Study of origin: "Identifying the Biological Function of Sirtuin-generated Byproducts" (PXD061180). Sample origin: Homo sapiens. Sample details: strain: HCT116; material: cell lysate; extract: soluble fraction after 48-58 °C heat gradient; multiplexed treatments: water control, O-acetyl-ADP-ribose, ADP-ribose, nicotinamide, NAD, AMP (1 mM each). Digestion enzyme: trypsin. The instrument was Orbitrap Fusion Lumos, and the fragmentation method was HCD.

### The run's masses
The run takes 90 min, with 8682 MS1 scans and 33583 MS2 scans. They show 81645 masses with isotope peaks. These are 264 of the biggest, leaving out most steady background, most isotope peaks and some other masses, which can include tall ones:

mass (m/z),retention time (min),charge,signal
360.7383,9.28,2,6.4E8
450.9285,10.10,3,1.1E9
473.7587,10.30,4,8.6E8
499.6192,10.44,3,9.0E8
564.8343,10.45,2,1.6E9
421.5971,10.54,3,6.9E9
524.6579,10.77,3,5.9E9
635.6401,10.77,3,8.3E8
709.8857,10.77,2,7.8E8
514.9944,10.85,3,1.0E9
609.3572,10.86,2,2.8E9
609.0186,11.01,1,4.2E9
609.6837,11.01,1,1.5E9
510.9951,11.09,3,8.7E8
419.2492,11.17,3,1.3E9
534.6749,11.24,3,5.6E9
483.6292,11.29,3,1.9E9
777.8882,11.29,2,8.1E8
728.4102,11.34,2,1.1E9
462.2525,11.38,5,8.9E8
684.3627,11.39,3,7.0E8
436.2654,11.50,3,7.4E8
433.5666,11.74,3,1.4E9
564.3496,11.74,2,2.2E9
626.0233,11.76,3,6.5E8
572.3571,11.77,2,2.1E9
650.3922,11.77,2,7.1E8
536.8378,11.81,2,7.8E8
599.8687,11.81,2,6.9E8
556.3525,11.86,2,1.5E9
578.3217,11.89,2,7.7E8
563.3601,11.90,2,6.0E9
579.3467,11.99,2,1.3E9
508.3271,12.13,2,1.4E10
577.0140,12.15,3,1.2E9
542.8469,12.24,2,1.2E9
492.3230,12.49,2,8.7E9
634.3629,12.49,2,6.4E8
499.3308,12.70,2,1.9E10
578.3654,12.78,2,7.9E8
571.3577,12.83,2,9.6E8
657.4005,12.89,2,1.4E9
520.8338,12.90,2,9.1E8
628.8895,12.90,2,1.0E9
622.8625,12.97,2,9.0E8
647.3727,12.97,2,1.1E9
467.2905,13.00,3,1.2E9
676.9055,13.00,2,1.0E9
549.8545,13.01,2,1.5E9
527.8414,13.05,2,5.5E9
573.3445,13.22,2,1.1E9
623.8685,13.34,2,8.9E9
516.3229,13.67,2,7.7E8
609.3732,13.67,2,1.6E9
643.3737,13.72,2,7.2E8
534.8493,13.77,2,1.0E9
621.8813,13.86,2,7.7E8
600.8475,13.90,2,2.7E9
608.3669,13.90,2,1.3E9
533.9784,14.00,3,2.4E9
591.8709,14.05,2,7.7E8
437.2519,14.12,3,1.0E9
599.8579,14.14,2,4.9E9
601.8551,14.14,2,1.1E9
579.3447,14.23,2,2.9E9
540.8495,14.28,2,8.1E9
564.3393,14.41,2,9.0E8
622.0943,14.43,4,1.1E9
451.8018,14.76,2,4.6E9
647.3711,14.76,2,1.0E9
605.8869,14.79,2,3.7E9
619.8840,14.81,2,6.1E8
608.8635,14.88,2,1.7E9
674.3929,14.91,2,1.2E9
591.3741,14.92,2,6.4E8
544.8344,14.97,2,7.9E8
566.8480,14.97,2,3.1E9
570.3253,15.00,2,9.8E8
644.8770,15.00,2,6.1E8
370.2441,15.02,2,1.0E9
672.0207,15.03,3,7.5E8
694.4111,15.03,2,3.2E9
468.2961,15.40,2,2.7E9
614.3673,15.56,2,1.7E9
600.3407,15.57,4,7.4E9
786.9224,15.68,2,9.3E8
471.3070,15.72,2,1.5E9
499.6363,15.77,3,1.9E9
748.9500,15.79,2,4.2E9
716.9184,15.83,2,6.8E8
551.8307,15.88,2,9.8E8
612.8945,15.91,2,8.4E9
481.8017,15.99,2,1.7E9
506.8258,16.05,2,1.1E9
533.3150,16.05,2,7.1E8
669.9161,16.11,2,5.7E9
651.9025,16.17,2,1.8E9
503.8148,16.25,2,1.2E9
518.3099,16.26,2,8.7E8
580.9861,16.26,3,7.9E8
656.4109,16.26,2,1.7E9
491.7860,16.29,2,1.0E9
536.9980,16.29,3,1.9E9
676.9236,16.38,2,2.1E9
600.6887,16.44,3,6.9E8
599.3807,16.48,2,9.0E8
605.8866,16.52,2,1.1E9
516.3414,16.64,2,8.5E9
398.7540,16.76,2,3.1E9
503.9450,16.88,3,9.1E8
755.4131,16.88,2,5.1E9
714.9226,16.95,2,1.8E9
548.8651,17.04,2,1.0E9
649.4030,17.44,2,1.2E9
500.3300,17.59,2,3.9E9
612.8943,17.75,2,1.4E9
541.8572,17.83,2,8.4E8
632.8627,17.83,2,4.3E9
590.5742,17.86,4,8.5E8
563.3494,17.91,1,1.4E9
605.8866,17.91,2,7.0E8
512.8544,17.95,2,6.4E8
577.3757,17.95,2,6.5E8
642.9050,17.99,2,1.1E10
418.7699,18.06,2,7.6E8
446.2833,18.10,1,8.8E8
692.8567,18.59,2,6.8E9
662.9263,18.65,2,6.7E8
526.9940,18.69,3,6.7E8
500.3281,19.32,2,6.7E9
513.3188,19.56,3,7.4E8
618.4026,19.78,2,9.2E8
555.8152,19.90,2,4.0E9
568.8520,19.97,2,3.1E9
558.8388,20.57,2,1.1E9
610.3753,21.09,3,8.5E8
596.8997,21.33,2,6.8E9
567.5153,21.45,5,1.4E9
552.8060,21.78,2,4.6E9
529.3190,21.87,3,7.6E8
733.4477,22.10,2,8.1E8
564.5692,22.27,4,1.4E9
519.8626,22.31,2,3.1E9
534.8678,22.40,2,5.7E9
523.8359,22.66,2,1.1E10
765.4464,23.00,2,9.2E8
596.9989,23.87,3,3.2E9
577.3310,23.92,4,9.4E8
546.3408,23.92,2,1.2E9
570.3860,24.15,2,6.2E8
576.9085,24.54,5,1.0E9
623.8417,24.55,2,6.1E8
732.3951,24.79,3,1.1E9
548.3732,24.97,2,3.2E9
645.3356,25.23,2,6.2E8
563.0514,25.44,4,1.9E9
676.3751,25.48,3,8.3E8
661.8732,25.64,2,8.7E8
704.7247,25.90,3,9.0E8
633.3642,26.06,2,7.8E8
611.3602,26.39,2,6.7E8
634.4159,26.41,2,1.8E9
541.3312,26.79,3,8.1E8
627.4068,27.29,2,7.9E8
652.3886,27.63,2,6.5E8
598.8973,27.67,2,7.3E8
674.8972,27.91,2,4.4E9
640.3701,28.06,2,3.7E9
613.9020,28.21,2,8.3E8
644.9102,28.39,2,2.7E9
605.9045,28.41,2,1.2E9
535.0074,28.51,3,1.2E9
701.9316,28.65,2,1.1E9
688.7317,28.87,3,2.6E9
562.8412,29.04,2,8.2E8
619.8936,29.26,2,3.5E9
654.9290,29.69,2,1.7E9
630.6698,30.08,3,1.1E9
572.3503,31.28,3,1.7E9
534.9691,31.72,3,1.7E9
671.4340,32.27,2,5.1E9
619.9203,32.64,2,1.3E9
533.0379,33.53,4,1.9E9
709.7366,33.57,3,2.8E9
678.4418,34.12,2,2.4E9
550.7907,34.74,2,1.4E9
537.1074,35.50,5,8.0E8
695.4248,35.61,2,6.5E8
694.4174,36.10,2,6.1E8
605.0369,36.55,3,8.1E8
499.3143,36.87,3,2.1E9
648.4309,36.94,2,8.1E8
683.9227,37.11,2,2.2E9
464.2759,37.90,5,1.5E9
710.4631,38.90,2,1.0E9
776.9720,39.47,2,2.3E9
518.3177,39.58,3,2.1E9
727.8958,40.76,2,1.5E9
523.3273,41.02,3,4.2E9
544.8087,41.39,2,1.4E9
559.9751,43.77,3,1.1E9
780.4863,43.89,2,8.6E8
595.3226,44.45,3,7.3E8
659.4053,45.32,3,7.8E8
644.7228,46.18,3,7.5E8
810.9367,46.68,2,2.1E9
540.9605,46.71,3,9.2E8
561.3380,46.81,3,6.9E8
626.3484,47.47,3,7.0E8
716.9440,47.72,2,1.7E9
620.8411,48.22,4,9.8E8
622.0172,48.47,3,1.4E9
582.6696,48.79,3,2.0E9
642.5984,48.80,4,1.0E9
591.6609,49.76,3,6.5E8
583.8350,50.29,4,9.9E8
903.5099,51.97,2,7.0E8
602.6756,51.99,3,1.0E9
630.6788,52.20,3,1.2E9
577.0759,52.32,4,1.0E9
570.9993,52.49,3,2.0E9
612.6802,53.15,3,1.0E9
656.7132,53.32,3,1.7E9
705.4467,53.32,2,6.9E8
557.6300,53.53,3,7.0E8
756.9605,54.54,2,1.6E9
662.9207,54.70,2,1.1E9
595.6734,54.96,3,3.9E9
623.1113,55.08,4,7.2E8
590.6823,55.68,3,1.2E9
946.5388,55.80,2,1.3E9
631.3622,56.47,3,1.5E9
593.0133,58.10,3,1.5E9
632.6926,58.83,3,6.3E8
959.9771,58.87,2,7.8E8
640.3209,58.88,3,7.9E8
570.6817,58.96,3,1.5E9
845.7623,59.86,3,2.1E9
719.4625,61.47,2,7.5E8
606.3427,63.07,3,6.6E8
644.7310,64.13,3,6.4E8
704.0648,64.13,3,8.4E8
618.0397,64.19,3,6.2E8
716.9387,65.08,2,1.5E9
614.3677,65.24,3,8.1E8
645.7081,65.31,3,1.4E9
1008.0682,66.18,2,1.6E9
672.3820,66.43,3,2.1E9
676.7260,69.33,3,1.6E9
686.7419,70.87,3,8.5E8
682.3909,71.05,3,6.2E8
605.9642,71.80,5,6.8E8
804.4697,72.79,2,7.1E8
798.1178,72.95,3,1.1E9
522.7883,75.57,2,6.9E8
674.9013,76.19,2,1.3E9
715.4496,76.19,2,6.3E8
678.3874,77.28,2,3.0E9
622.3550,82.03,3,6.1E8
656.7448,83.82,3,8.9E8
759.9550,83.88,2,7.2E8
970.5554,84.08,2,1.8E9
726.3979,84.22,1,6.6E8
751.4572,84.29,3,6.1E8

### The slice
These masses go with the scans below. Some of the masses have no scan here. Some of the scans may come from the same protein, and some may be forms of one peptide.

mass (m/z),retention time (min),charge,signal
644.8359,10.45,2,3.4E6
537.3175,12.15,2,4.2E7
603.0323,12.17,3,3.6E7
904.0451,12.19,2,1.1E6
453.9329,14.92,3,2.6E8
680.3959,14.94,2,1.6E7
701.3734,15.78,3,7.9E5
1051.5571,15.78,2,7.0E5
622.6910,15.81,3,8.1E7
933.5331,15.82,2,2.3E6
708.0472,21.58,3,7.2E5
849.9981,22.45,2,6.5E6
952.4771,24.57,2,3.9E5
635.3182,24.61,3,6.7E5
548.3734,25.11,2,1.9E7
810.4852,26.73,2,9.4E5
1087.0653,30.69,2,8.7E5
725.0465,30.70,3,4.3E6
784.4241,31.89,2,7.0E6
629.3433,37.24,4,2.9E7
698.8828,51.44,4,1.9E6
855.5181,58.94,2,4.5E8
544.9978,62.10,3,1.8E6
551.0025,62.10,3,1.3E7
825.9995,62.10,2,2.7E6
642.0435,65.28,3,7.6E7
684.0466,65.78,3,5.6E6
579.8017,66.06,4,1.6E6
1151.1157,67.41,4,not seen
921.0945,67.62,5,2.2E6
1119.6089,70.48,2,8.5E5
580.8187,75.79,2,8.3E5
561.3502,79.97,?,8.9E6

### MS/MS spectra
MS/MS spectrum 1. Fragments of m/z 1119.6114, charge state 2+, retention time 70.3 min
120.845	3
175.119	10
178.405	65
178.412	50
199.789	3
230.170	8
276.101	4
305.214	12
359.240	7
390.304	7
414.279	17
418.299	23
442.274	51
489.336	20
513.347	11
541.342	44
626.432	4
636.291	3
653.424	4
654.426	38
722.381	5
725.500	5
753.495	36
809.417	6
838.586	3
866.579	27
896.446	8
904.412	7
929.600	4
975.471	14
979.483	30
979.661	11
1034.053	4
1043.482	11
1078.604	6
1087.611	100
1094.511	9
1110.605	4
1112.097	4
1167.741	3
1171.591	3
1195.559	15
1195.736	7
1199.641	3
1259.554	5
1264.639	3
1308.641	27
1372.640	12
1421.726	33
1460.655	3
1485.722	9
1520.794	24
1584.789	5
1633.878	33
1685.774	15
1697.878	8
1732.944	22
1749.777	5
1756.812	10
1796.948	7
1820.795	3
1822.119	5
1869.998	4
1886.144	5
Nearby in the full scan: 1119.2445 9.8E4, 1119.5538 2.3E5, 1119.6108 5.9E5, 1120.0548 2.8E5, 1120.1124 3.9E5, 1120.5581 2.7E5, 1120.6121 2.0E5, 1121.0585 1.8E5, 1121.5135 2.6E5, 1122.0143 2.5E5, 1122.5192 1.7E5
Assignment: [TMTpro]-HVLVILTDM[Oxidation]SSYAEALR
Match probability: 99%
Matched peaks:
  175.119 y1
  305.214 tag ion
  359.240 y3
  414.279 a1
  442.274 b1
  513.347 a2
  541.342 b2
  626.432 a3
  654.426 b3
  722.381 y6
  725.500 a4
  753.495 b4
  809.417 y7
  838.586 a5
  866.579 b5
  896.446 y8
  979.483 y9-CH4SO
  979.661 b6
  1043.482 y9
  1087.611 precursor-CH4SO²⁺
  1094.511 y10-CH4SO
  1110.605 precursor-H2O²⁺
  1167.741 a8
  1195.559 y11-CH4SO
  1195.736 b8
  1259.554 y11
  1308.641 y12-CH4SO
  1372.640 y12
  1421.726 y13-CH4SO
  1485.722 y13
  1520.794 y14-CH4SO
  1584.789 y14
  1633.878 y15-CH4SO
  1697.878 y15
  1732.944 y16-CH4SO
  1796.948 y16

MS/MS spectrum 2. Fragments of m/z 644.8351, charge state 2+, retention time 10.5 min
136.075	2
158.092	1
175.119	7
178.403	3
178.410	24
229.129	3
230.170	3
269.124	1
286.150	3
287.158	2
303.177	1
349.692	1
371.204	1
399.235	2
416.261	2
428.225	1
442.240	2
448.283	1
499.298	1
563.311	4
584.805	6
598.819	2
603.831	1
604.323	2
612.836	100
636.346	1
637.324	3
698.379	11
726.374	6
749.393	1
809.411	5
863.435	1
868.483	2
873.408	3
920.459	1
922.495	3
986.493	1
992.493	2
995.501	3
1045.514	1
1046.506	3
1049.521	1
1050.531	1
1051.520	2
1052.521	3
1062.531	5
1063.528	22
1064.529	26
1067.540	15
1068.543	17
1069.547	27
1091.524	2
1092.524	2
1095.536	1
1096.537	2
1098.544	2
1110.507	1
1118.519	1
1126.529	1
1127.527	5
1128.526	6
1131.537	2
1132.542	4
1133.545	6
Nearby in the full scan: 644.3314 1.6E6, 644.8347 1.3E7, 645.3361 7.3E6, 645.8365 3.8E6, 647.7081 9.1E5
Assignment: [TMTpro]-GNSYM[Oxidation]IQR
Match probability: 90%
Matched peaks:
  136.075 immonium Y
  158.092 y1-NH3
  175.119 y1
  286.150 y2-NH3
  303.177 y2
  399.235 y3-NH3
  416.261 y3
  448.283 a2
  499.298 y4-CH4SO
  563.311 b3
  612.836 precursor-CH4SO²⁺
  698.379 a4
  726.374 b4
  749.393 y6-CH4SO
  809.411 b5-CH4SO
  863.435 y7-CH4SO
  873.408 b5
  922.495 b6-CH4SO
  986.493 b6
  1096.537 b7-H2O

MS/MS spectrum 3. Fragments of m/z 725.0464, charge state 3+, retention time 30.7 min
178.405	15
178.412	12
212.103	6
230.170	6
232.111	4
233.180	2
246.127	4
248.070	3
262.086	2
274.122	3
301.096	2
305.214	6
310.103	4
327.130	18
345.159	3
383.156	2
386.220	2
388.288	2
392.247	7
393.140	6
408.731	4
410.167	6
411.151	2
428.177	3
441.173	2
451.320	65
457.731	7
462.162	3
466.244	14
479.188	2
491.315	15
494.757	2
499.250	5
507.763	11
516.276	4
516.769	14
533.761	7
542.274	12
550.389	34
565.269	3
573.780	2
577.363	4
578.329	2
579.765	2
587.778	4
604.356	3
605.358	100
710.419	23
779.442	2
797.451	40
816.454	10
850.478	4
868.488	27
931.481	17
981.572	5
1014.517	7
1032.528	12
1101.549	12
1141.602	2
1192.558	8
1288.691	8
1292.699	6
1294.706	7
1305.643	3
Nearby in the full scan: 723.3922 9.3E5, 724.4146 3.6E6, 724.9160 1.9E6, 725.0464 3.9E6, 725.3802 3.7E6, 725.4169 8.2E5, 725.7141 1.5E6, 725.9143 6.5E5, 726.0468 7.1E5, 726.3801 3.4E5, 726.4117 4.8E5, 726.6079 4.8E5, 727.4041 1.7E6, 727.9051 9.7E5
Assignment: [TMTpro]-SVNPNDTC[Carbamidomethyl]LASC[Carbamidomethyl]VK[TMTpro]
Match probability: 99%
Matched peaks:
  212.103 int NP
  246.127 int C[Carbamidomethyl]L-CO
  248.070 int SC[Carbamidomethyl]
  262.086 int TC[Carbamidomethyl]
  274.122 int C[Carbamidomethyl]L
  305.214 tag ion
  327.130 int PND
  345.159 int C[Carbamidomethyl]LA
  392.247 b1
  428.177 int PNDT
  441.173 int NPND
  451.320 y1
  491.315 b2
  550.389 y2
  577.363 a3
  605.358 b3
  710.419 y3
  779.442 y4-H2O
  797.451 y4
  816.454 b5
  850.478 y5-H2O
  868.488 y5
  931.481 b6
  981.572 y6
  1014.517 b7-H2O
  1032.528 b7
  1141.602 y7
  1192.558 b8
  1305.643 b9

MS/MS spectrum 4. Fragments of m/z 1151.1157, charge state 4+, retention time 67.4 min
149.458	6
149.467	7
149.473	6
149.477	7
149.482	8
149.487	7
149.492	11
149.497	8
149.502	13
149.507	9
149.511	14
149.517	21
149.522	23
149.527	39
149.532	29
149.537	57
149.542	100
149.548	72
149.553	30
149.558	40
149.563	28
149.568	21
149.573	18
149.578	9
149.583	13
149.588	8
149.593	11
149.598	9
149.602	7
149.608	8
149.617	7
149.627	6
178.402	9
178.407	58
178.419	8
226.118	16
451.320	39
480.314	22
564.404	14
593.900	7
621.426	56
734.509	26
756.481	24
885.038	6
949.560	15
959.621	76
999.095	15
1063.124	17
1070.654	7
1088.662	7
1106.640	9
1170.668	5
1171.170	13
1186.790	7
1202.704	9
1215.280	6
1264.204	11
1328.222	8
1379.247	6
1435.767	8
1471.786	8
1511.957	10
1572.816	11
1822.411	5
Assignment: [TMTpro]-RK[TMTpro]PPVPLDWAEVQSQGEETNASDQQNEPQLGLK[TMTpro]
Match probability: 99%
Matched peaks:
  451.320 y1
  480.314 y6²⁺
  564.404 y2
  593.900 b5²⁺
  621.426 y3
  734.509 y4
  756.481 b8²⁺
  885.038 b10²⁺
  949.560 b11²⁺
  959.621 y6
  999.095 b12²⁺
  1063.124 b13²⁺
  1070.654 y7-H2O
  1088.662 y7
  1106.640 b14²⁺
  1170.668 b15²⁺
  1171.170 b15²⁺ 13C
  1186.790 b5
  1202.704 y8
  1328.222 b18²⁺
  1435.767 b20²⁺
  1511.957 b8

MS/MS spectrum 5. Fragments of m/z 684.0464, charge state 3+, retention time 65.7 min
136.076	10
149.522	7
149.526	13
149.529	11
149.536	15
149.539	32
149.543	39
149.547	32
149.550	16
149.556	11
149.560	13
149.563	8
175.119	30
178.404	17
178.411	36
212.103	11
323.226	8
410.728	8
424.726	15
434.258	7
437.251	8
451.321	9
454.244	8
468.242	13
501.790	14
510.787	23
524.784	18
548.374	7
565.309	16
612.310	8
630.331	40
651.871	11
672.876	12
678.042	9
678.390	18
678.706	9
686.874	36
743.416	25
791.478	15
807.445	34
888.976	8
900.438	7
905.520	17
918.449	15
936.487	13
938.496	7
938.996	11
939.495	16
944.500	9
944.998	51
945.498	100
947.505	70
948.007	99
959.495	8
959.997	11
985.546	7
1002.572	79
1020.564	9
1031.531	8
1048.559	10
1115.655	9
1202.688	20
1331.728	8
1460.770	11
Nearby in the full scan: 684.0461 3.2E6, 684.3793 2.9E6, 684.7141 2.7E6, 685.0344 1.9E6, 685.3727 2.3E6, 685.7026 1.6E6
Assignment: [TMTpro]-EREESLPNLLQYVR
Match probability: 99%
Matched peaks:
  136.076 immonium Y
  175.119 y1
  424.726 b4²⁺
  434.258 b1
  437.251 y3
  468.242 b5²⁺
  501.790 y8²⁺
  524.784 b6²⁺
  565.309 y4
  630.331 b8²⁺
  678.042 precursor-H2O³⁺
  678.390 y5
  686.874 b9²⁺
  743.416 b10²⁺
  791.478 y6
  807.445 b11²⁺
  888.976 b12²⁺
  905.520 y7
  918.449 b5-NH3
  985.546 y8-NH3
  1002.572 y8
  1020.564 a6
  1031.531 b6-NH3
  1048.559 b6
  1115.655 y9
  1202.688 y10
  1331.728 y11
  1460.770 y12

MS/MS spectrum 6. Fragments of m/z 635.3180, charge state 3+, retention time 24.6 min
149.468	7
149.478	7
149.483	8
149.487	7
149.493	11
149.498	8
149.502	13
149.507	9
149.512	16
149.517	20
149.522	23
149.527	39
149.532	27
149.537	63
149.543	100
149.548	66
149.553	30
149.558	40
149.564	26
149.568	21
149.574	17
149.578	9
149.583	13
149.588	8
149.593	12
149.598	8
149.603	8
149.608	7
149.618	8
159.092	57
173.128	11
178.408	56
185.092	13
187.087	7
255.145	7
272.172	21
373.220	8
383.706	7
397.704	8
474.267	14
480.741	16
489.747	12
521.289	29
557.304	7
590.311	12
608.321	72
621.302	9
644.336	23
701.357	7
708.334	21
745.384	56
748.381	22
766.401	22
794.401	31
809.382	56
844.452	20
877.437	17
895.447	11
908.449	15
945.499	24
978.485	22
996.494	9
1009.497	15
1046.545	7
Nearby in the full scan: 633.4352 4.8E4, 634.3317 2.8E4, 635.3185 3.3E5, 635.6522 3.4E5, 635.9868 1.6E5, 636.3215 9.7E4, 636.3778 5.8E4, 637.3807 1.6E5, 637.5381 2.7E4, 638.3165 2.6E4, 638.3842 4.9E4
Assignment: [TMTpro]-TDSWTTVTSM[Oxidation]TTPR
Match probability: 99%
Matched peaks:
  159.092 immonium W
  255.145 y2-NH3
  272.172 y2
  373.220 y3
  474.267 y4
  521.289 b2
  557.304 y5-CH4SO
  590.311 b3-H2O
  608.321 b3
  621.302 y5
  644.336 y6-CH4SO
  708.334 y6
  745.384 y7-CH4SO
  766.401 a4
  794.401 b4
  809.382 y7
  844.452 y8-CH4SO
  877.437 b5-H2O
  895.447 b5
  908.449 y8
  945.499 y9-CH4SO
  978.485 b6-H2O
  996.494 b6
  1009.497 y9
  1046.545 y10-CH4SO

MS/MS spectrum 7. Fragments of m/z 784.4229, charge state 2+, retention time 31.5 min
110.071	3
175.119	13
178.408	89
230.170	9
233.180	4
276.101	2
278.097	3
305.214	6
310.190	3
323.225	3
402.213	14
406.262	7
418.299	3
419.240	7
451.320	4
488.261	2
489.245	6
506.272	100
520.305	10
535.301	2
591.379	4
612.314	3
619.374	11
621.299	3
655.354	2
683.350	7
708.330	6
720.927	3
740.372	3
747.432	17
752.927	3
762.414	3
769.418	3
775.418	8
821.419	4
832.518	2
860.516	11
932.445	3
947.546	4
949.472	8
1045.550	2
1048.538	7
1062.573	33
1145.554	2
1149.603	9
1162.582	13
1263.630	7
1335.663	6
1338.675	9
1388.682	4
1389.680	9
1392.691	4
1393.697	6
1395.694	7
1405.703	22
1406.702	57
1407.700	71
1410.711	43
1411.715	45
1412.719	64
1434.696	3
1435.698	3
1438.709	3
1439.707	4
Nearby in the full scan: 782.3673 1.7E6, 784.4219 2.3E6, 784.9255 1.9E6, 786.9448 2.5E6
Assignment: [TMTpro]-TNVQISDSPFR
Match probability: 99%
Matched peaks:
  175.119 y1
  305.214 tag ion
  402.213 y3-NH3
  406.262 b1
  419.240 y3
  488.261 y4-H2O
  489.245 y4-NH3
  506.272 y4
  520.305 b2
  591.379 a3
  619.374 b3
  621.299 y5
  708.330 y6
  747.432 b4
  775.418 precursor-H2O²⁺
  821.419 y7
  832.518 a5
  860.516 b5
  932.445 y8-NH3
  947.546 b6
  949.472 y8
  1045.550 b7-NH3
  1048.538 y9
  1062.573 b7
  1145.554 y10-NH3
  1149.603 b8
  1162.582 y10

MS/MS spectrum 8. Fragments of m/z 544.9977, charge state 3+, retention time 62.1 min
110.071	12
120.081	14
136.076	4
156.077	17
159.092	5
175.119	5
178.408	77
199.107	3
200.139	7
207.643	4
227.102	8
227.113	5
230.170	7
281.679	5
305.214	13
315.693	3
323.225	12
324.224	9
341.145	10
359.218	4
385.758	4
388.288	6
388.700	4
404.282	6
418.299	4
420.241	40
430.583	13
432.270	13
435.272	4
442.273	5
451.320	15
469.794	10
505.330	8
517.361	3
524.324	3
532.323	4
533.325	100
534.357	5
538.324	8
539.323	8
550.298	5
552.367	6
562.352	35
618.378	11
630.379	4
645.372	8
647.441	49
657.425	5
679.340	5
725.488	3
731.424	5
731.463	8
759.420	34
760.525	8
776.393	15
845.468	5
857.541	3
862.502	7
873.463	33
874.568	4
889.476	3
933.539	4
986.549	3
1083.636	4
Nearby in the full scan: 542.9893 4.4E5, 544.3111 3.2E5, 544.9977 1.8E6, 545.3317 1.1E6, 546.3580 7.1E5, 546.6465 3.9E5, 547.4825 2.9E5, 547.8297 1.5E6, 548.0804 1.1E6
Assignment: [TMTpro]-DLPENLLT[Dehydrated]K[TMTpro]
Match probability: 70%
Alternatives: none of these - 30%
Matched peaks:
  199.107 int PE-CO
  227.102 int PE
  305.214 tag ion
  324.224 y3²⁺
  341.145 int PEN
  420.241 b1
  451.320 y1
  505.330 a2
  533.325 b2
  534.357 y2
  539.323 precursor-NH3³⁺
  630.379 b3
  647.441 y3
  731.424 a4
  759.420 b4
  760.525 y4
  845.468 a5
  857.541 y5-NH3
  873.463 b5
  874.568 y5
  986.549 b6
  1083.636 y7-NH3

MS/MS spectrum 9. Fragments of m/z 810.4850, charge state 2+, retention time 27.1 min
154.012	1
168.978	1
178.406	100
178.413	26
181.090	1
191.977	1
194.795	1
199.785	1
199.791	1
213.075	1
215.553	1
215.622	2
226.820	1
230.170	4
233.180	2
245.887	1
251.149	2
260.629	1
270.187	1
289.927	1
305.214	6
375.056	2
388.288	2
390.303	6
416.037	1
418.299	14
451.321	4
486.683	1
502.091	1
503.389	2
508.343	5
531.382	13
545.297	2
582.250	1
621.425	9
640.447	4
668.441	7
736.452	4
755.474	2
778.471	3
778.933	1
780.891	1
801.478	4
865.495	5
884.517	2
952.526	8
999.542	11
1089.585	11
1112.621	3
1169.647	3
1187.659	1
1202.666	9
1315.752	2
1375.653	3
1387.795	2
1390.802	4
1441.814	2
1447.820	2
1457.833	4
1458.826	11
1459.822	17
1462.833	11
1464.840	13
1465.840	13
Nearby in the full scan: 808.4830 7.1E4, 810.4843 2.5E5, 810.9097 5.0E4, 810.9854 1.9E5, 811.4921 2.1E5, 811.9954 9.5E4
Assignment: [TMTpro]-ILHSEDLGK[TMTpro]
Match probability: 99%
Matched peaks:
  305.214 tag ion
  390.303 a1
  418.299 b1
  451.321 y1
  503.389 a2
  508.343 y2
  531.382 b2
  545.297 y7²⁺
  621.425 y3
  640.447 a3
  668.441 b3
  736.452 y4
  755.474 b4
  801.478 precursor-H2O²⁺
  865.495 y5
  884.517 b5
  952.526 y6
  999.542 b6
  1089.585 y7
  1112.621 b7
  1169.647 b8
  1202.666 y8

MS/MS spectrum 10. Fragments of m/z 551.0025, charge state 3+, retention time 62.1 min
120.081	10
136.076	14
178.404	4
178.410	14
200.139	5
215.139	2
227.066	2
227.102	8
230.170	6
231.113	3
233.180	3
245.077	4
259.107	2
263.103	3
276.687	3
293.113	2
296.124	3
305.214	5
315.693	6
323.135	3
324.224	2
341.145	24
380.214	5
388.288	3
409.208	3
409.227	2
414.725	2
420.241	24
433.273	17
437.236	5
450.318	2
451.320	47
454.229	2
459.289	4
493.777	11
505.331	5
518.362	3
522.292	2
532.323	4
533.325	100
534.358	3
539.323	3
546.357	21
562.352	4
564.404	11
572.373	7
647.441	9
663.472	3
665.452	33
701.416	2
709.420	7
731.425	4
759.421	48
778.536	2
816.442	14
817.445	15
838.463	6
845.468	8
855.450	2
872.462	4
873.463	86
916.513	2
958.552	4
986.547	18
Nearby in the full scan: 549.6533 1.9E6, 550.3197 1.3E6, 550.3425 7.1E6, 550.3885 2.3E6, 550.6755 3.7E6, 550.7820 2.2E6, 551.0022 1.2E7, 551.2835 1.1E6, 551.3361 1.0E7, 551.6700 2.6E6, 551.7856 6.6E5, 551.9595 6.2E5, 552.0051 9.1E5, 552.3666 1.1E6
Assignment: [TMTpro]-DLPENLLTK[TMTpro]
Match probability: 99%
Matched peaks:
  215.139 int LT
  227.102 int PE
  276.687 y2²⁺
  305.214 tag ion
  323.135 int PEN-H2O
  324.224 y3-H2O²⁺
  341.145 int PEN
  420.241 b1
  451.320 y1
  454.229 int LPEN
  505.331 a2
  533.325 b2
  534.358 y2-H2O
  647.441 y3-H2O
  665.452 y3
  731.425 a4
  759.421 b4
  778.536 y4
  845.468 a5
  855.450 b5-H2O
  873.463 b5
  958.552 a6
  986.547 b6

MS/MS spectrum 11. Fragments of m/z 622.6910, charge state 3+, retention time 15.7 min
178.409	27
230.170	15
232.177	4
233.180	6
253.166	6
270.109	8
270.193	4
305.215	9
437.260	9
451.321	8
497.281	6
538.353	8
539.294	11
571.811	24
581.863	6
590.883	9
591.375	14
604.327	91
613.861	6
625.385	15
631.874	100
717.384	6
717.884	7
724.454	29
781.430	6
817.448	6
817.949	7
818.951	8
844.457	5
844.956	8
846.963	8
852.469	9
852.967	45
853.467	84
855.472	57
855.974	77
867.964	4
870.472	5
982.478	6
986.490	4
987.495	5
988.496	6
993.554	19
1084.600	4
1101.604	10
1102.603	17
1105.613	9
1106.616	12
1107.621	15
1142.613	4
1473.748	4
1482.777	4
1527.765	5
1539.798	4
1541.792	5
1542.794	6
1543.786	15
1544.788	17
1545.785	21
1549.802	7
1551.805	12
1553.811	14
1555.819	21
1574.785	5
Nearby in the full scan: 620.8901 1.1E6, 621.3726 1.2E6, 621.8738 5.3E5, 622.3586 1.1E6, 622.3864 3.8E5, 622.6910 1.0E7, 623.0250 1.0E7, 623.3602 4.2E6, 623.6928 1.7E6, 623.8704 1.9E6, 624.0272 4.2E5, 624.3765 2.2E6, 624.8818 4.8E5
Assignment: [TMTpro]-PSDLRPGDVSSK[TMTpro]
Match probability: 99%
Matched peaks:
  270.109 int PGD
  305.215 tag ion
  437.260 b5²⁺
  451.321 y1
  497.281 y7²⁺
  538.353 y2
  571.811 b8²⁺
  604.327 b3
  625.385 y3
  631.874 y9²⁺
  724.454 y4
  993.554 y7
  1142.613 b8

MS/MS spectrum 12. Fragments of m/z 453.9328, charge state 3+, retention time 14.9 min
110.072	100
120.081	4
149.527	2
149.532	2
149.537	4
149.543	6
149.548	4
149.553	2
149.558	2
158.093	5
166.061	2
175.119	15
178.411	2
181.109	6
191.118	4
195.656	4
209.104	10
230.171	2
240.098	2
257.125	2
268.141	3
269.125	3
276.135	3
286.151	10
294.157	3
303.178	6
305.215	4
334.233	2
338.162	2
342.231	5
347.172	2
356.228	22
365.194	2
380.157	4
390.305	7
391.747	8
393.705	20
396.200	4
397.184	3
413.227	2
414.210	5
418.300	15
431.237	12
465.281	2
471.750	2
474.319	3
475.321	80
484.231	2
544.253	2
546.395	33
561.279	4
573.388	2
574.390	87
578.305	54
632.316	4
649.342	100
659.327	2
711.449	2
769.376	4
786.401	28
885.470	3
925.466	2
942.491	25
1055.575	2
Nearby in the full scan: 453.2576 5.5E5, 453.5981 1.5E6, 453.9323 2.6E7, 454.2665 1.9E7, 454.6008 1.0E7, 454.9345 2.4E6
Assignment: [TMTpro]-IGVHAFQQR
Match probability: 99%
Matched peaks:
  110.072 immonium H
  120.081 immonium F
  158.093 y1-NH3
  175.119 y1
  181.109 int HA-CO
  209.104 int HA
  257.125 int QQ
  276.135 int FQ
  286.151 y2-NH3
  294.157 int GVH
  303.178 y2
  305.215 tag ion
  347.172 int AFQ
  356.228 b4²⁺
  365.194 int GVHA
  390.305 a1
  391.747 b5²⁺
  393.705 y6²⁺
  413.227 y3-H2O
  414.210 y3-NH3
  418.300 b1
  431.237 y3
  465.281 b6²⁺
  471.750 y8²⁺
  475.321 b2
  484.231 int HAFQ
  546.395 a3
  561.279 y4-NH3
  574.390 b3
  578.305 y4
  632.316 y5-NH3
  649.342 y5
  711.449 b4
  769.376 y6-NH3
  786.401 y6
  885.470 y7
  925.466 y8-NH3
  942.491 y8

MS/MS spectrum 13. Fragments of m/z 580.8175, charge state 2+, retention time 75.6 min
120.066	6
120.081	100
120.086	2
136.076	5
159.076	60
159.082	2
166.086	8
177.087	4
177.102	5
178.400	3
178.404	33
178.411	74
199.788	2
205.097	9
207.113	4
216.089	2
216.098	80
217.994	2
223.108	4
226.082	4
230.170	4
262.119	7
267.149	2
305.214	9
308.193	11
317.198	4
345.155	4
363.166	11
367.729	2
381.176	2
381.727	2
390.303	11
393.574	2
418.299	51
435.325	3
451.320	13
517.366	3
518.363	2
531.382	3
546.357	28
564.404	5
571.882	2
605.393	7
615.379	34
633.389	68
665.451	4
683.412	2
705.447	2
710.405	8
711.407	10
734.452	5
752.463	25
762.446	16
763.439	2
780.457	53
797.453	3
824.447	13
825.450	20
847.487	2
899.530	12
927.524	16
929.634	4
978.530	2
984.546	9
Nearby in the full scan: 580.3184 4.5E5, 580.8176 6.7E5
Assignment: [TMTpro]-LQSFFGGT
Match probability: 99%
Matched peaks:
  120.066 y1
  120.081 immonium F
  159.076 y2-H2O
  177.087 y2
  177.102 int FG-CO
  205.097 int FG
  216.098 y3-H2O
  262.119 int FGG
  305.214 tag ion
  363.166 y4-H2O
  381.176 y4
  390.303 a1
  418.299 b1
  518.363 a2
  546.357 b2
  605.393 a3
  615.379 b3-H2O
  633.389 b3
  752.463 a4
  762.446 b4-H2O
  780.457 b4
  899.530 a5
  927.524 b5
  984.546 b6

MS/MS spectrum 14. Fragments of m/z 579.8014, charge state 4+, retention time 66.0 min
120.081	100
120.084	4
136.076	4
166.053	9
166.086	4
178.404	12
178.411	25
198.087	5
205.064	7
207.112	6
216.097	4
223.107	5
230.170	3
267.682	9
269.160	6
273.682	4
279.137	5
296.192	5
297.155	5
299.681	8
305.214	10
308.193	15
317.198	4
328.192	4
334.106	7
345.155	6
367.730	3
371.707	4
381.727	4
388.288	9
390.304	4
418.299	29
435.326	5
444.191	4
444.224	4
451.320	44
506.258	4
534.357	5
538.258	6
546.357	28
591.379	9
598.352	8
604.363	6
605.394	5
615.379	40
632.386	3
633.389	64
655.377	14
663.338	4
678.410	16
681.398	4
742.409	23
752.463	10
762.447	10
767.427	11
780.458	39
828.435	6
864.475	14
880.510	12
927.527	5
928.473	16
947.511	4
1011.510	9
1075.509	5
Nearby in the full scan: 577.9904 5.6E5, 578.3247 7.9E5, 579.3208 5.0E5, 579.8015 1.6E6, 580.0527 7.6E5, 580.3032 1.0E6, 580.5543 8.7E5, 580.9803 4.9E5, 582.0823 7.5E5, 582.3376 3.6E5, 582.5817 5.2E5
Compared with scan 13, this peptide measures about 1155.56 Da heavier. Recurring here: scan 13's b1, b2, b3, b4 and b5.
Assignment: [TMTpro]-LQSFFGGTVM[Oxidation]GESGM[Oxidation]K[TMTpro]
Match probability: 99%
Matched peaks:
  120.081 immonium F
  198.087 int QS-H2O
  205.064 int M[Oxidation]G
  216.097 int QS
  267.682 y2-CH4SO²⁺
  296.192 y3-CH4SO²⁺
  299.681 y2²⁺
  305.214 tag ion
  328.192 y3²⁺
  334.106 int M[Oxidation]GE
  371.707 y4²⁺
  390.304 a1
  418.299 b1
  451.320 y1
  506.258 y7-CH4SO²⁺
  534.357 y2-CH4SO
  538.258 y7²⁺
  546.357 b2
  591.379 y3-CH4SO
  598.352 y2
  605.394 a3
  615.379 b3-H2O
  633.389 b3
  655.377 y3
  678.410 y4-CH4SO
  742.409 y4
  752.463 a4
  762.447 b4-H2O
  780.458 b4
  864.475 y6-CH4SO
  927.527 b5
  928.473 y6
  1011.510 y7-CH4SO
  1075.509 y7

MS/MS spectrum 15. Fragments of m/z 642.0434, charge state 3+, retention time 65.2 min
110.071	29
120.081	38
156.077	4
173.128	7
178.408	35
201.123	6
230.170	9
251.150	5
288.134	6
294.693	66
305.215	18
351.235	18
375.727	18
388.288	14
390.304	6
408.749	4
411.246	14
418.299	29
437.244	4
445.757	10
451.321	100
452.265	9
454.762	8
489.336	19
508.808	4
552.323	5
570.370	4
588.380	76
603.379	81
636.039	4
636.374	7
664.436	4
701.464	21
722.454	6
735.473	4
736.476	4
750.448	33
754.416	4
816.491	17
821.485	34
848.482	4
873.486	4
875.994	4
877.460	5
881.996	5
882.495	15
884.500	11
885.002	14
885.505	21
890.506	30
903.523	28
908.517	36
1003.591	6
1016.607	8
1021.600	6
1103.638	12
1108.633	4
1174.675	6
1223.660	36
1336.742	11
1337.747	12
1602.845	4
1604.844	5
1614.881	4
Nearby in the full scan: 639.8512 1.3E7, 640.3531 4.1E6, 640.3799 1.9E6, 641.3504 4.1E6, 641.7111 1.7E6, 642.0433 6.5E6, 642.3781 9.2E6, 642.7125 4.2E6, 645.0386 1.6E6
Assignment: [TMTpro]-LANFASLSDLHK[TMTpro]
Match probability: 99%
Matched peaks:
  110.071 immonium H
  120.081 immonium F
  173.128 int SL-CO
  201.123 int SL
  251.150 int LH
  294.693 y2²⁺
  305.215 tag ion
  351.235 y3²⁺
  390.304 a1
  408.749 y4²⁺
  418.299 b1
  451.321 y1
  452.265 y5²⁺
  489.336 b2
  508.808 y6²⁺
  552.323 y7²⁺
  570.370 y2-H2O
  588.380 y2
  603.379 b3
  636.039 precursor-H2O³⁺
  636.374 precursor-NH3³⁺
  701.464 y3
  722.454 a4
  750.448 b4
  816.491 y4
  821.485 b5
  885.505 y5-H2O
  890.506 b6-H2O
  903.523 y5
  908.517 b6
  1003.591 b7-H2O
  1016.607 y6
  1021.600 b7
  1103.638 y7
  1108.633 b8
  1174.675 y8
  1223.660 b9
  1336.742 b10
  1337.747 b10 13C

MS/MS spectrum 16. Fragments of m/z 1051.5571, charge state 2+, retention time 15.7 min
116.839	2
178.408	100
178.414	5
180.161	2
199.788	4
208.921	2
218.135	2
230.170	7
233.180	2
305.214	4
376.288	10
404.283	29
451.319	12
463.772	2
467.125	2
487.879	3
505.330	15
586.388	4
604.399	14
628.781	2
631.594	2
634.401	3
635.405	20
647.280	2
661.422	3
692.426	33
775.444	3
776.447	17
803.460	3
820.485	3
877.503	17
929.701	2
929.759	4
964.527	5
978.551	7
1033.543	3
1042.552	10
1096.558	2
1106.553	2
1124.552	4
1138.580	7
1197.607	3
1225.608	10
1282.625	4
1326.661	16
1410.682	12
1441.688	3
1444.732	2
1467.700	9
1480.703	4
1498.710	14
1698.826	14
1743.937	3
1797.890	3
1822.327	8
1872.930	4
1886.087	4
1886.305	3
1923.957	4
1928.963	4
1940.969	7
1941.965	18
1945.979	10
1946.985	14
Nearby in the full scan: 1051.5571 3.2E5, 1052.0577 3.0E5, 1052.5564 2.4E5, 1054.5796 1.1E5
Assignment: [TMTpro]-VTVGDTSC[Carbamidomethyl]TGQGPSK[TMTpro]
Match probability: 99%
Matched peaks:
  305.214 tag ion
  376.288 a1
  404.283 b1
  451.319 y1
  505.330 b2
  586.388 b3-H2O
  604.399 b3
  635.405 y3
  661.422 b4
  692.426 y4
  776.447 b5
  803.460 y5-NH3
  820.485 y5
  964.527 b7
  978.551 y7
  1042.552 precursor-H2O²⁺
  1096.558 a8
  1106.553 b8-H2O
  1124.552 b8
  1138.580 y8
  1197.607 a9
  1225.608 b9
  1282.625 b10
  1326.661 y10
  1410.682 b11
  1441.688 y11
  1467.700 b12
  1480.703 y12-H2O
  1498.710 y12
  1698.826 y14

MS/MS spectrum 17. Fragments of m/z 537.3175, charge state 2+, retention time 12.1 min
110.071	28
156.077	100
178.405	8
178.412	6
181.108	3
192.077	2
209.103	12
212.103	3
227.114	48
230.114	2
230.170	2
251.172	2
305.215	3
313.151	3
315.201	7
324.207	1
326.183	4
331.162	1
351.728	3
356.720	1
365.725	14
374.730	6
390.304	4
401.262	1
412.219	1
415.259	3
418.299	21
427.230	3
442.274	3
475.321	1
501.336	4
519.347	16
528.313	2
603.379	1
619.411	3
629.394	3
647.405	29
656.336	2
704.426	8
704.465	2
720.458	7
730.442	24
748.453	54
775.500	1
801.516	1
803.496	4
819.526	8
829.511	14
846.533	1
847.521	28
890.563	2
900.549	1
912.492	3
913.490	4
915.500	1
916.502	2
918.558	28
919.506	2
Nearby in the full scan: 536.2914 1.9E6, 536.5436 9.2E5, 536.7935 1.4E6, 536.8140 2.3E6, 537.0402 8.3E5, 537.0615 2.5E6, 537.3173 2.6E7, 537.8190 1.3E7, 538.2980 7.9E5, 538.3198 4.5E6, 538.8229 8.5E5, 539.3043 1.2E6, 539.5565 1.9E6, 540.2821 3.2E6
Assignment: [TMTpro]-LTQTVAH
Match probability: 99%
Matched peaks:
  110.071 immonium H
  156.077 y1
  209.103 y2-H2O
  212.103 int TQ-H2O
  227.114 y2
  230.114 int TQ
  305.215 tag ion
  313.151 int TQT-H2O
  326.183 y3
  331.162 int TQT
  390.304 a1
  418.299 b1
  427.230 y4
  501.336 b2-H2O
  519.347 b2
  528.313 precursor-H2O²⁺
  619.411 a3
  629.394 b3-H2O
  647.405 b3
  656.336 y6
  720.458 a4
  730.442 b4-H2O
  748.453 b4
  819.526 a5
  829.511 b5-H2O
  847.521 b5
  890.563 a6
  900.549 b6-H2O
  918.558 b6

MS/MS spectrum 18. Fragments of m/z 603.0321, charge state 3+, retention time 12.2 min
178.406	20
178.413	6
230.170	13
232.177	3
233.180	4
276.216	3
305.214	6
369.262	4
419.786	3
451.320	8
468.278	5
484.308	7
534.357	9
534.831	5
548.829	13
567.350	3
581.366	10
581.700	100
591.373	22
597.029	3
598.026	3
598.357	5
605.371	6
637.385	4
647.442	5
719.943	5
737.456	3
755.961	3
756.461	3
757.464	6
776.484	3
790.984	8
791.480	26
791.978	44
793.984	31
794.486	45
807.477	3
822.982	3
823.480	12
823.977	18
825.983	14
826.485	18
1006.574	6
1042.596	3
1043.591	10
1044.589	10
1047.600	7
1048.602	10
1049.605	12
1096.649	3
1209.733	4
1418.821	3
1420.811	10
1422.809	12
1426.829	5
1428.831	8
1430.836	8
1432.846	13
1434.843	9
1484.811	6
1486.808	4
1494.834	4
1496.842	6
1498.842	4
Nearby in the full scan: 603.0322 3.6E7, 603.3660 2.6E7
Assignment: [TMTpro]-K[TMTpro]TEEIM[Oxidation]K[TMTpro]
Match probability: 90%
Matched peaks:
  305.214 tag ion
  369.262 b1²⁺
  419.786 b2²⁺
  451.320 y1
  484.308 b3²⁺
  534.357 y2-CH4SO
  548.829 b4²⁺
  581.700 precursor-CH4SO³⁺
  597.029 precursor-H2O³⁺
  598.357 y2
  605.371 b5²⁺
  647.442 y3-CH4SO
  776.484 y4-CH4SO
  1006.574 y6-CH4SO
  1096.649 b4
  1209.733 b5

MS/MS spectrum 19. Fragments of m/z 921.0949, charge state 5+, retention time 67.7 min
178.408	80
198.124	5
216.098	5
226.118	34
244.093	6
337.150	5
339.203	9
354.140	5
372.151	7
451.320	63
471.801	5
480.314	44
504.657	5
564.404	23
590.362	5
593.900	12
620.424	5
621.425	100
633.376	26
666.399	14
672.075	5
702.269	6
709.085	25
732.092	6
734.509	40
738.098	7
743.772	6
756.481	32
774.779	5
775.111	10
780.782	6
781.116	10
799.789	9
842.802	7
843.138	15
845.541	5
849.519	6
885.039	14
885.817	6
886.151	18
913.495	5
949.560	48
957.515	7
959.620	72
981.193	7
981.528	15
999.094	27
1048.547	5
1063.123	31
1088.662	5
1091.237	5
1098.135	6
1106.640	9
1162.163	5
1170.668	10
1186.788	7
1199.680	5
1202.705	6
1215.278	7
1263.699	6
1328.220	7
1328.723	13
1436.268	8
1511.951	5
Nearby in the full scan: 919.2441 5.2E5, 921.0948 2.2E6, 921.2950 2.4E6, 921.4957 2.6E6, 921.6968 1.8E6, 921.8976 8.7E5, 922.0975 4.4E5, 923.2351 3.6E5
The same neutral mass as scan 4, at another charge and at about the same time. The peaks in common include that scan's y1, y2, y3, y4, y6, y6²⁺, y7 and y8.
Assignment: [TMTpro]-RK[TMTpro]PPVPLDWAEVQSQGEETNASDQQNEPQLGLK[TMTpro]
Match probability: 99%
Matched peaks:
  198.124 int PQ-CO
  216.098 int QS
  226.118 int PQ
  244.093 int DQ
  339.203 int PQL
  372.151 int DQQ
  451.320 y1
  471.801 y6-NH3²⁺
  480.314 y6²⁺
  504.657 b8³⁺
  564.404 y2
  590.362 b10³⁺
  593.900 b5²⁺
  621.425 y3
  633.376 b11³⁺
  666.399 b12³⁺
  709.085 b13³⁺
  734.509 y4
  738.098 b14³⁺
  756.481 b8²⁺
  780.782 b15³⁺
  781.116 b15³⁺ 13C
  799.789 b16³⁺
  842.802 b17³⁺
  843.138 b17³⁺ 13C
  845.541 y5-NH3
  849.519 b9²⁺
  885.039 b10²⁺
  885.817 b18³⁺
  886.151 b18³⁺ 13C
  949.560 b11²⁺
  957.515 b20³⁺
  959.620 y6
  981.193 b21³⁺
  981.528 b21³⁺ 13C
  999.094 b12²⁺
  1048.547 b23³⁺
  1063.123 b13²⁺
  1088.662 y7
  1091.237 b24³⁺
  1098.135 b14-NH3²⁺
  1106.640 b14²⁺
  1162.163 b15-NH3²⁺
  1170.668 b15²⁺
  1186.788 b5
  1202.705 y8
  1263.699 b17²⁺
  1328.220 b18²⁺
  1328.723 b18²⁺ 13C
  1511.951 b8

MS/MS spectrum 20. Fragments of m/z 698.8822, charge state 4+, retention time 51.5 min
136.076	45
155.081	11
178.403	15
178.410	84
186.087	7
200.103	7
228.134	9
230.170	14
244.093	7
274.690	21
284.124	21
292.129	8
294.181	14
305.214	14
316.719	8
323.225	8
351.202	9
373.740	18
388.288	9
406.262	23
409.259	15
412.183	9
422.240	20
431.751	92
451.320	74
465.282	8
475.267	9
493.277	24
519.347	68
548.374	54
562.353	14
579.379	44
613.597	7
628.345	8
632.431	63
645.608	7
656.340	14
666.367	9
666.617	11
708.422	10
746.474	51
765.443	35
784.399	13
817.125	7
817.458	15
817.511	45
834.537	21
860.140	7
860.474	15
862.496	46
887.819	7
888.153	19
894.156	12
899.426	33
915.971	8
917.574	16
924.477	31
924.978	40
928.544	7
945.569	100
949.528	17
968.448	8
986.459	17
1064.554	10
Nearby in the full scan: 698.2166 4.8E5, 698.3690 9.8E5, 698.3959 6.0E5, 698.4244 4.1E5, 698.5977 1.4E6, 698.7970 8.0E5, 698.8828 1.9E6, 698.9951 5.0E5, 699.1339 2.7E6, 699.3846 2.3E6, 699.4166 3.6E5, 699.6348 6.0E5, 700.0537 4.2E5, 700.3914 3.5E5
Assignment: [TMTpro]-TLLNAQPPVGAAYQDSPGEQK[TMTpro]
Match probability: 99%
Matched peaks:
  136.076 immonium Y
  155.081 int PG
  186.087 int NA
  200.103 int AQ
  228.134 int LN
  244.093 int QD
  284.124 int PGE
  292.129 int YQ
  294.181 int PPV
  305.214 tag ion
  351.202 int PPVG
  406.262 b1
  412.183 int PGEQ
  422.240 int QPPV
  431.751 y5²⁺
  451.320 y1
  475.267 y6²⁺
  493.277 int PPVGAA
  519.347 b2
  562.353 y2-NH3
  579.379 y2
  632.431 b3
  708.422 y3
  746.474 b4
  765.443 y4
  817.511 b5
  862.496 y5
  915.971 y15-NH3²⁺
  917.574 a6
  924.477 y15²⁺
  924.978 y15²⁺ 13C
  928.544 b6-NH3
  945.569 b6
  949.528 y6
  1064.554 y7

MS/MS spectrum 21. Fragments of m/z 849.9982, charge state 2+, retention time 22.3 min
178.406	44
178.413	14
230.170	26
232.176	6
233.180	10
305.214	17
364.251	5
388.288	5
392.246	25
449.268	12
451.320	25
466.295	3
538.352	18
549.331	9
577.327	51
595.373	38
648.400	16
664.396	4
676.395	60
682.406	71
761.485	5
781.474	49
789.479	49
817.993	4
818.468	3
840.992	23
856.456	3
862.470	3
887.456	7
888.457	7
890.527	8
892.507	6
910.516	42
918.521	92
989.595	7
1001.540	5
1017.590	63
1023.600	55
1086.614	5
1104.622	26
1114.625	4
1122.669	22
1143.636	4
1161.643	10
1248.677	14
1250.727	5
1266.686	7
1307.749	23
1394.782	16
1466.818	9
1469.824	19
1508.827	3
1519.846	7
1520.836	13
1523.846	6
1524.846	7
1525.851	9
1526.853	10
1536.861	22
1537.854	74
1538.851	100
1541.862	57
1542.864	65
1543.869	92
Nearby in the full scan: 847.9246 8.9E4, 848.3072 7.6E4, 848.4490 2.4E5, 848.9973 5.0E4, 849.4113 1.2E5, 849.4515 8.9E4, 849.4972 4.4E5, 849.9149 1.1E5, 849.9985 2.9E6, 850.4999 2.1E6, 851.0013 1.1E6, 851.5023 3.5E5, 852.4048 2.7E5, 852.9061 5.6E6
Assignment: [TMTpro]-SGQVLEVSGSK[TMTpro]
Match probability: 99%
Matched peaks:
  305.214 tag ion
  364.251 a1
  392.246 b1
  449.268 b2
  451.320 y1
  538.352 y2
  549.331 a3
  577.327 b3
  595.373 y3
  648.400 a4
  664.396 y4-H2O
  676.395 b4
  682.406 y4
  761.485 a5
  781.474 y5
  789.479 b5
  840.992 precursor-H2O²⁺
  890.527 a6
  892.507 y6-H2O
  910.516 y6
  918.521 b6
  989.595 a7
  1017.590 b7
  1023.600 y7
  1086.614 b8-H2O
  1104.622 b8
  1122.669 y8
  1143.636 b9-H2O
  1161.643 b9
  1248.677 b10
  1250.727 y9
  1307.749 y10

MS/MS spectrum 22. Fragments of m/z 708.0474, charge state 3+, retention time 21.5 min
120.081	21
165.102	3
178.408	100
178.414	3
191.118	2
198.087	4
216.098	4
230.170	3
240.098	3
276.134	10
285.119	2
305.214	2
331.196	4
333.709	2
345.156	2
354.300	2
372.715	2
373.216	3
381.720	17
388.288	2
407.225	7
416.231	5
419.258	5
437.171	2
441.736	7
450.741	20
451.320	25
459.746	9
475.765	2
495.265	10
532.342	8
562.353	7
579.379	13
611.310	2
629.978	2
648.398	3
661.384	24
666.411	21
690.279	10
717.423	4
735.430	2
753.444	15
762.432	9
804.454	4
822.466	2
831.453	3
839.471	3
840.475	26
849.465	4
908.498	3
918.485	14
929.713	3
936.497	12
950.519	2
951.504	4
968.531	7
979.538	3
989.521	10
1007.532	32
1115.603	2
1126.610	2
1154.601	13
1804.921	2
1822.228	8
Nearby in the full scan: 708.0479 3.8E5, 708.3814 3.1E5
Assignment: [TMTpro]-NLETSSAFQSSSQK[TMTpro]
Match probability: 99%
Matched peaks:
  120.081 immonium F
  198.087 int QS-H2O
  216.098 int QS
  276.134 int FQ
  305.214 tag ion
  333.709 y3²⁺
  419.258 b1
  451.320 y1
  475.765 y6-H2O²⁺
  532.342 b2
  562.353 y2-NH3
  579.379 y2
  648.398 y3-H2O
  661.384 b3
  666.411 y3
  735.430 y4-H2O
  753.444 y4
  762.432 b4
  822.466 y5-H2O
  831.453 b5-H2O
  840.475 y5
  849.465 b5
  908.498 a6
  918.485 b6-H2O
  936.497 b6
  950.519 y6-H2O
  951.504 y6-NH3
  968.531 y6
  979.538 a7
  989.521 b7-H2O
  1007.532 b7
  1115.603 y7
  1126.610 a8
  1154.601 b8

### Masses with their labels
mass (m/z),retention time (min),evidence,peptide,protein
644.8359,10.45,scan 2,[TMTpro]-GNSYM[Oxidation]IQR,ITGA3
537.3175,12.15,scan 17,[TMTpro]-LTQTVAH,ISG15
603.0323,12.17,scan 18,[TMTpro]-K[TMTpro]TEEIM[Oxidation]K[TMTpro],NUDT19
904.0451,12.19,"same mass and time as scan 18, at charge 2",[TMTpro]-K[TMTpro]TEEIM[Oxidation]K[TMTpro],NUDT19
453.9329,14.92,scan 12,[TMTpro]-IGVHAFQQR,ISG15
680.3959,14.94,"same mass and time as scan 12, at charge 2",[TMTpro]-IGVHAFQQR,ISG15
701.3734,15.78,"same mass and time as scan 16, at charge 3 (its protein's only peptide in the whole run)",[TMTpro]-VTVGDTSC[Carbamidomethyl]TGQGPSK[TMTpro],TARBP2 (rests on one peptide)
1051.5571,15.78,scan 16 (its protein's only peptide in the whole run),[TMTpro]-VTVGDTSC[Carbamidomethyl]TGQGPSK[TMTpro],TARBP2 (rests on one peptide)
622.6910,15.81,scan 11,[TMTpro]-PSDLRPGDVSSK[TMTpro],CALD1
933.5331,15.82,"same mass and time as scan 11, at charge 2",[TMTpro]-PSDLRPGDVSSK[TMTpro],CALD1
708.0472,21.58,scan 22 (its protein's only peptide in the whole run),[TMTpro]-NLETSSAFQSSSQK[TMTpro],ZNF281 (rests on one peptide)
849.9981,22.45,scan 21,[TMTpro]-SGQVLEVSGSK[TMTpro],ATP6V1B2
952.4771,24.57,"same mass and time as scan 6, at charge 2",[TMTpro]-TDSWTTVTSM[Oxidation]TTPR,KLHL12
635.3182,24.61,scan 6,[TMTpro]-TDSWTTVTSM[Oxidation]TTPR,KLHL12
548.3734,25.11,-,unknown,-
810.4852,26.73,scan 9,[TMTpro]-ILHSEDLGK[TMTpro],UBA2
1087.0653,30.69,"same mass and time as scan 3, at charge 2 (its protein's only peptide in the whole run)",[TMTpro]-SVNPNDTC[Carbamidomethyl]LASC[Carbamidomethyl]VK[TMTpro],TSPAN13 (rests on one peptide)
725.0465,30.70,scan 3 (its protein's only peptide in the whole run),[TMTpro]-SVNPNDTC[Carbamidomethyl]LASC[Carbamidomethyl]VK[TMTpro],TSPAN13 (rests on one peptide)
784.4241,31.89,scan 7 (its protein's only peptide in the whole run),[TMTpro]-TNVQISDSPFR,PPA2 (rests on one peptide)
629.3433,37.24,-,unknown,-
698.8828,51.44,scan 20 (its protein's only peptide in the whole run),[TMTpro]-TLLNAQPPVGAAYQDSPGEQK[TMTpro],CDK5RAP2 (rests on one peptide)
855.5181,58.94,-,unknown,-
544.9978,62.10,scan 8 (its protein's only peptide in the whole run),[TMTpro]-DLPENLLT[Dehydrated]K[TMTpro] (uncertain),"RALBP1, if the peptide is right (rests on one peptide)"
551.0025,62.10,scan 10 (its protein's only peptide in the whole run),[TMTpro]-DLPENLLTK[TMTpro],RALBP1 (rests on one peptide)
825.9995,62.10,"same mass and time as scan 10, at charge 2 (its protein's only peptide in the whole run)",[TMTpro]-DLPENLLTK[TMTpro],RALBP1 (rests on one peptide)
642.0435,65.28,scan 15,[TMTpro]-LANFASLSDLHK[TMTpro],NUDT19
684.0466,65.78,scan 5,[TMTpro]-EREESLPNLLQYVR,KLHL12
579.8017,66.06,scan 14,[TMTpro]-LQSFFGGTVM[Oxidation]GESGM[Oxidation]K[TMTpro],ITGA3
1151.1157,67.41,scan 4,[TMTpro]-RK[TMTpro]PPVPLDWAEVQSQGEETNASDQQNEPQLGLK[TMTpro],UBA2
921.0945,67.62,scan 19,[TMTpro]-RK[TMTpro]PPVPLDWAEVQSQGEETNASDQQNEPQLGLK[TMTpro],UBA2
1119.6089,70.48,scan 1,[TMTpro]-HVLVILTDM[Oxidation]SSYAEALR,ATP6V1B2 (or a close relative)
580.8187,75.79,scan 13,[TMTpro]-LQSFFGGT,ITGA3
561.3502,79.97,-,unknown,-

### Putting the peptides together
- Scans 1 and 21: 2 peptides of V-type proton ATPase subunit B, brain isoform (ATP6V1B2, P21281). These scans cover residues 83-93 and 292-308 of its 511 residues. 1 of the peptides could also come from a close relative.
- Scans 2, 13 and 14: 3 peptides of Integrin alpha-3 (ITGA3, P26006). These scans cover residues 222-229 and 771-786 of its 1051 residues.
- Scans 4, 9 and 19: 2 peptides of SUMO-activating enzyme subunit 2 (UBA2, Q9UBT2). These scans cover residues 276-308 and 532-540 of its 640 residues.
- Scans 5 and 6: 2 peptides of Kelch-like protein 12 (KLHL12, Q53G59). These scans cover residues 210-223 and 497-510 of its 568 residues.
- Scans 12 and 17: 2 peptides of Ubiquitin-like protein ISG15 (ISG15, P05161). These scans cover residues 36-44 and 100-106 of its 165 residues.
- Scans 15 and 18: 2 peptides of Acyl-coenzyme A diphosphatase NUDT19 (NUDT19, A8MXV4). These scans cover residues 267-278 and 328-334 of its 375 residues.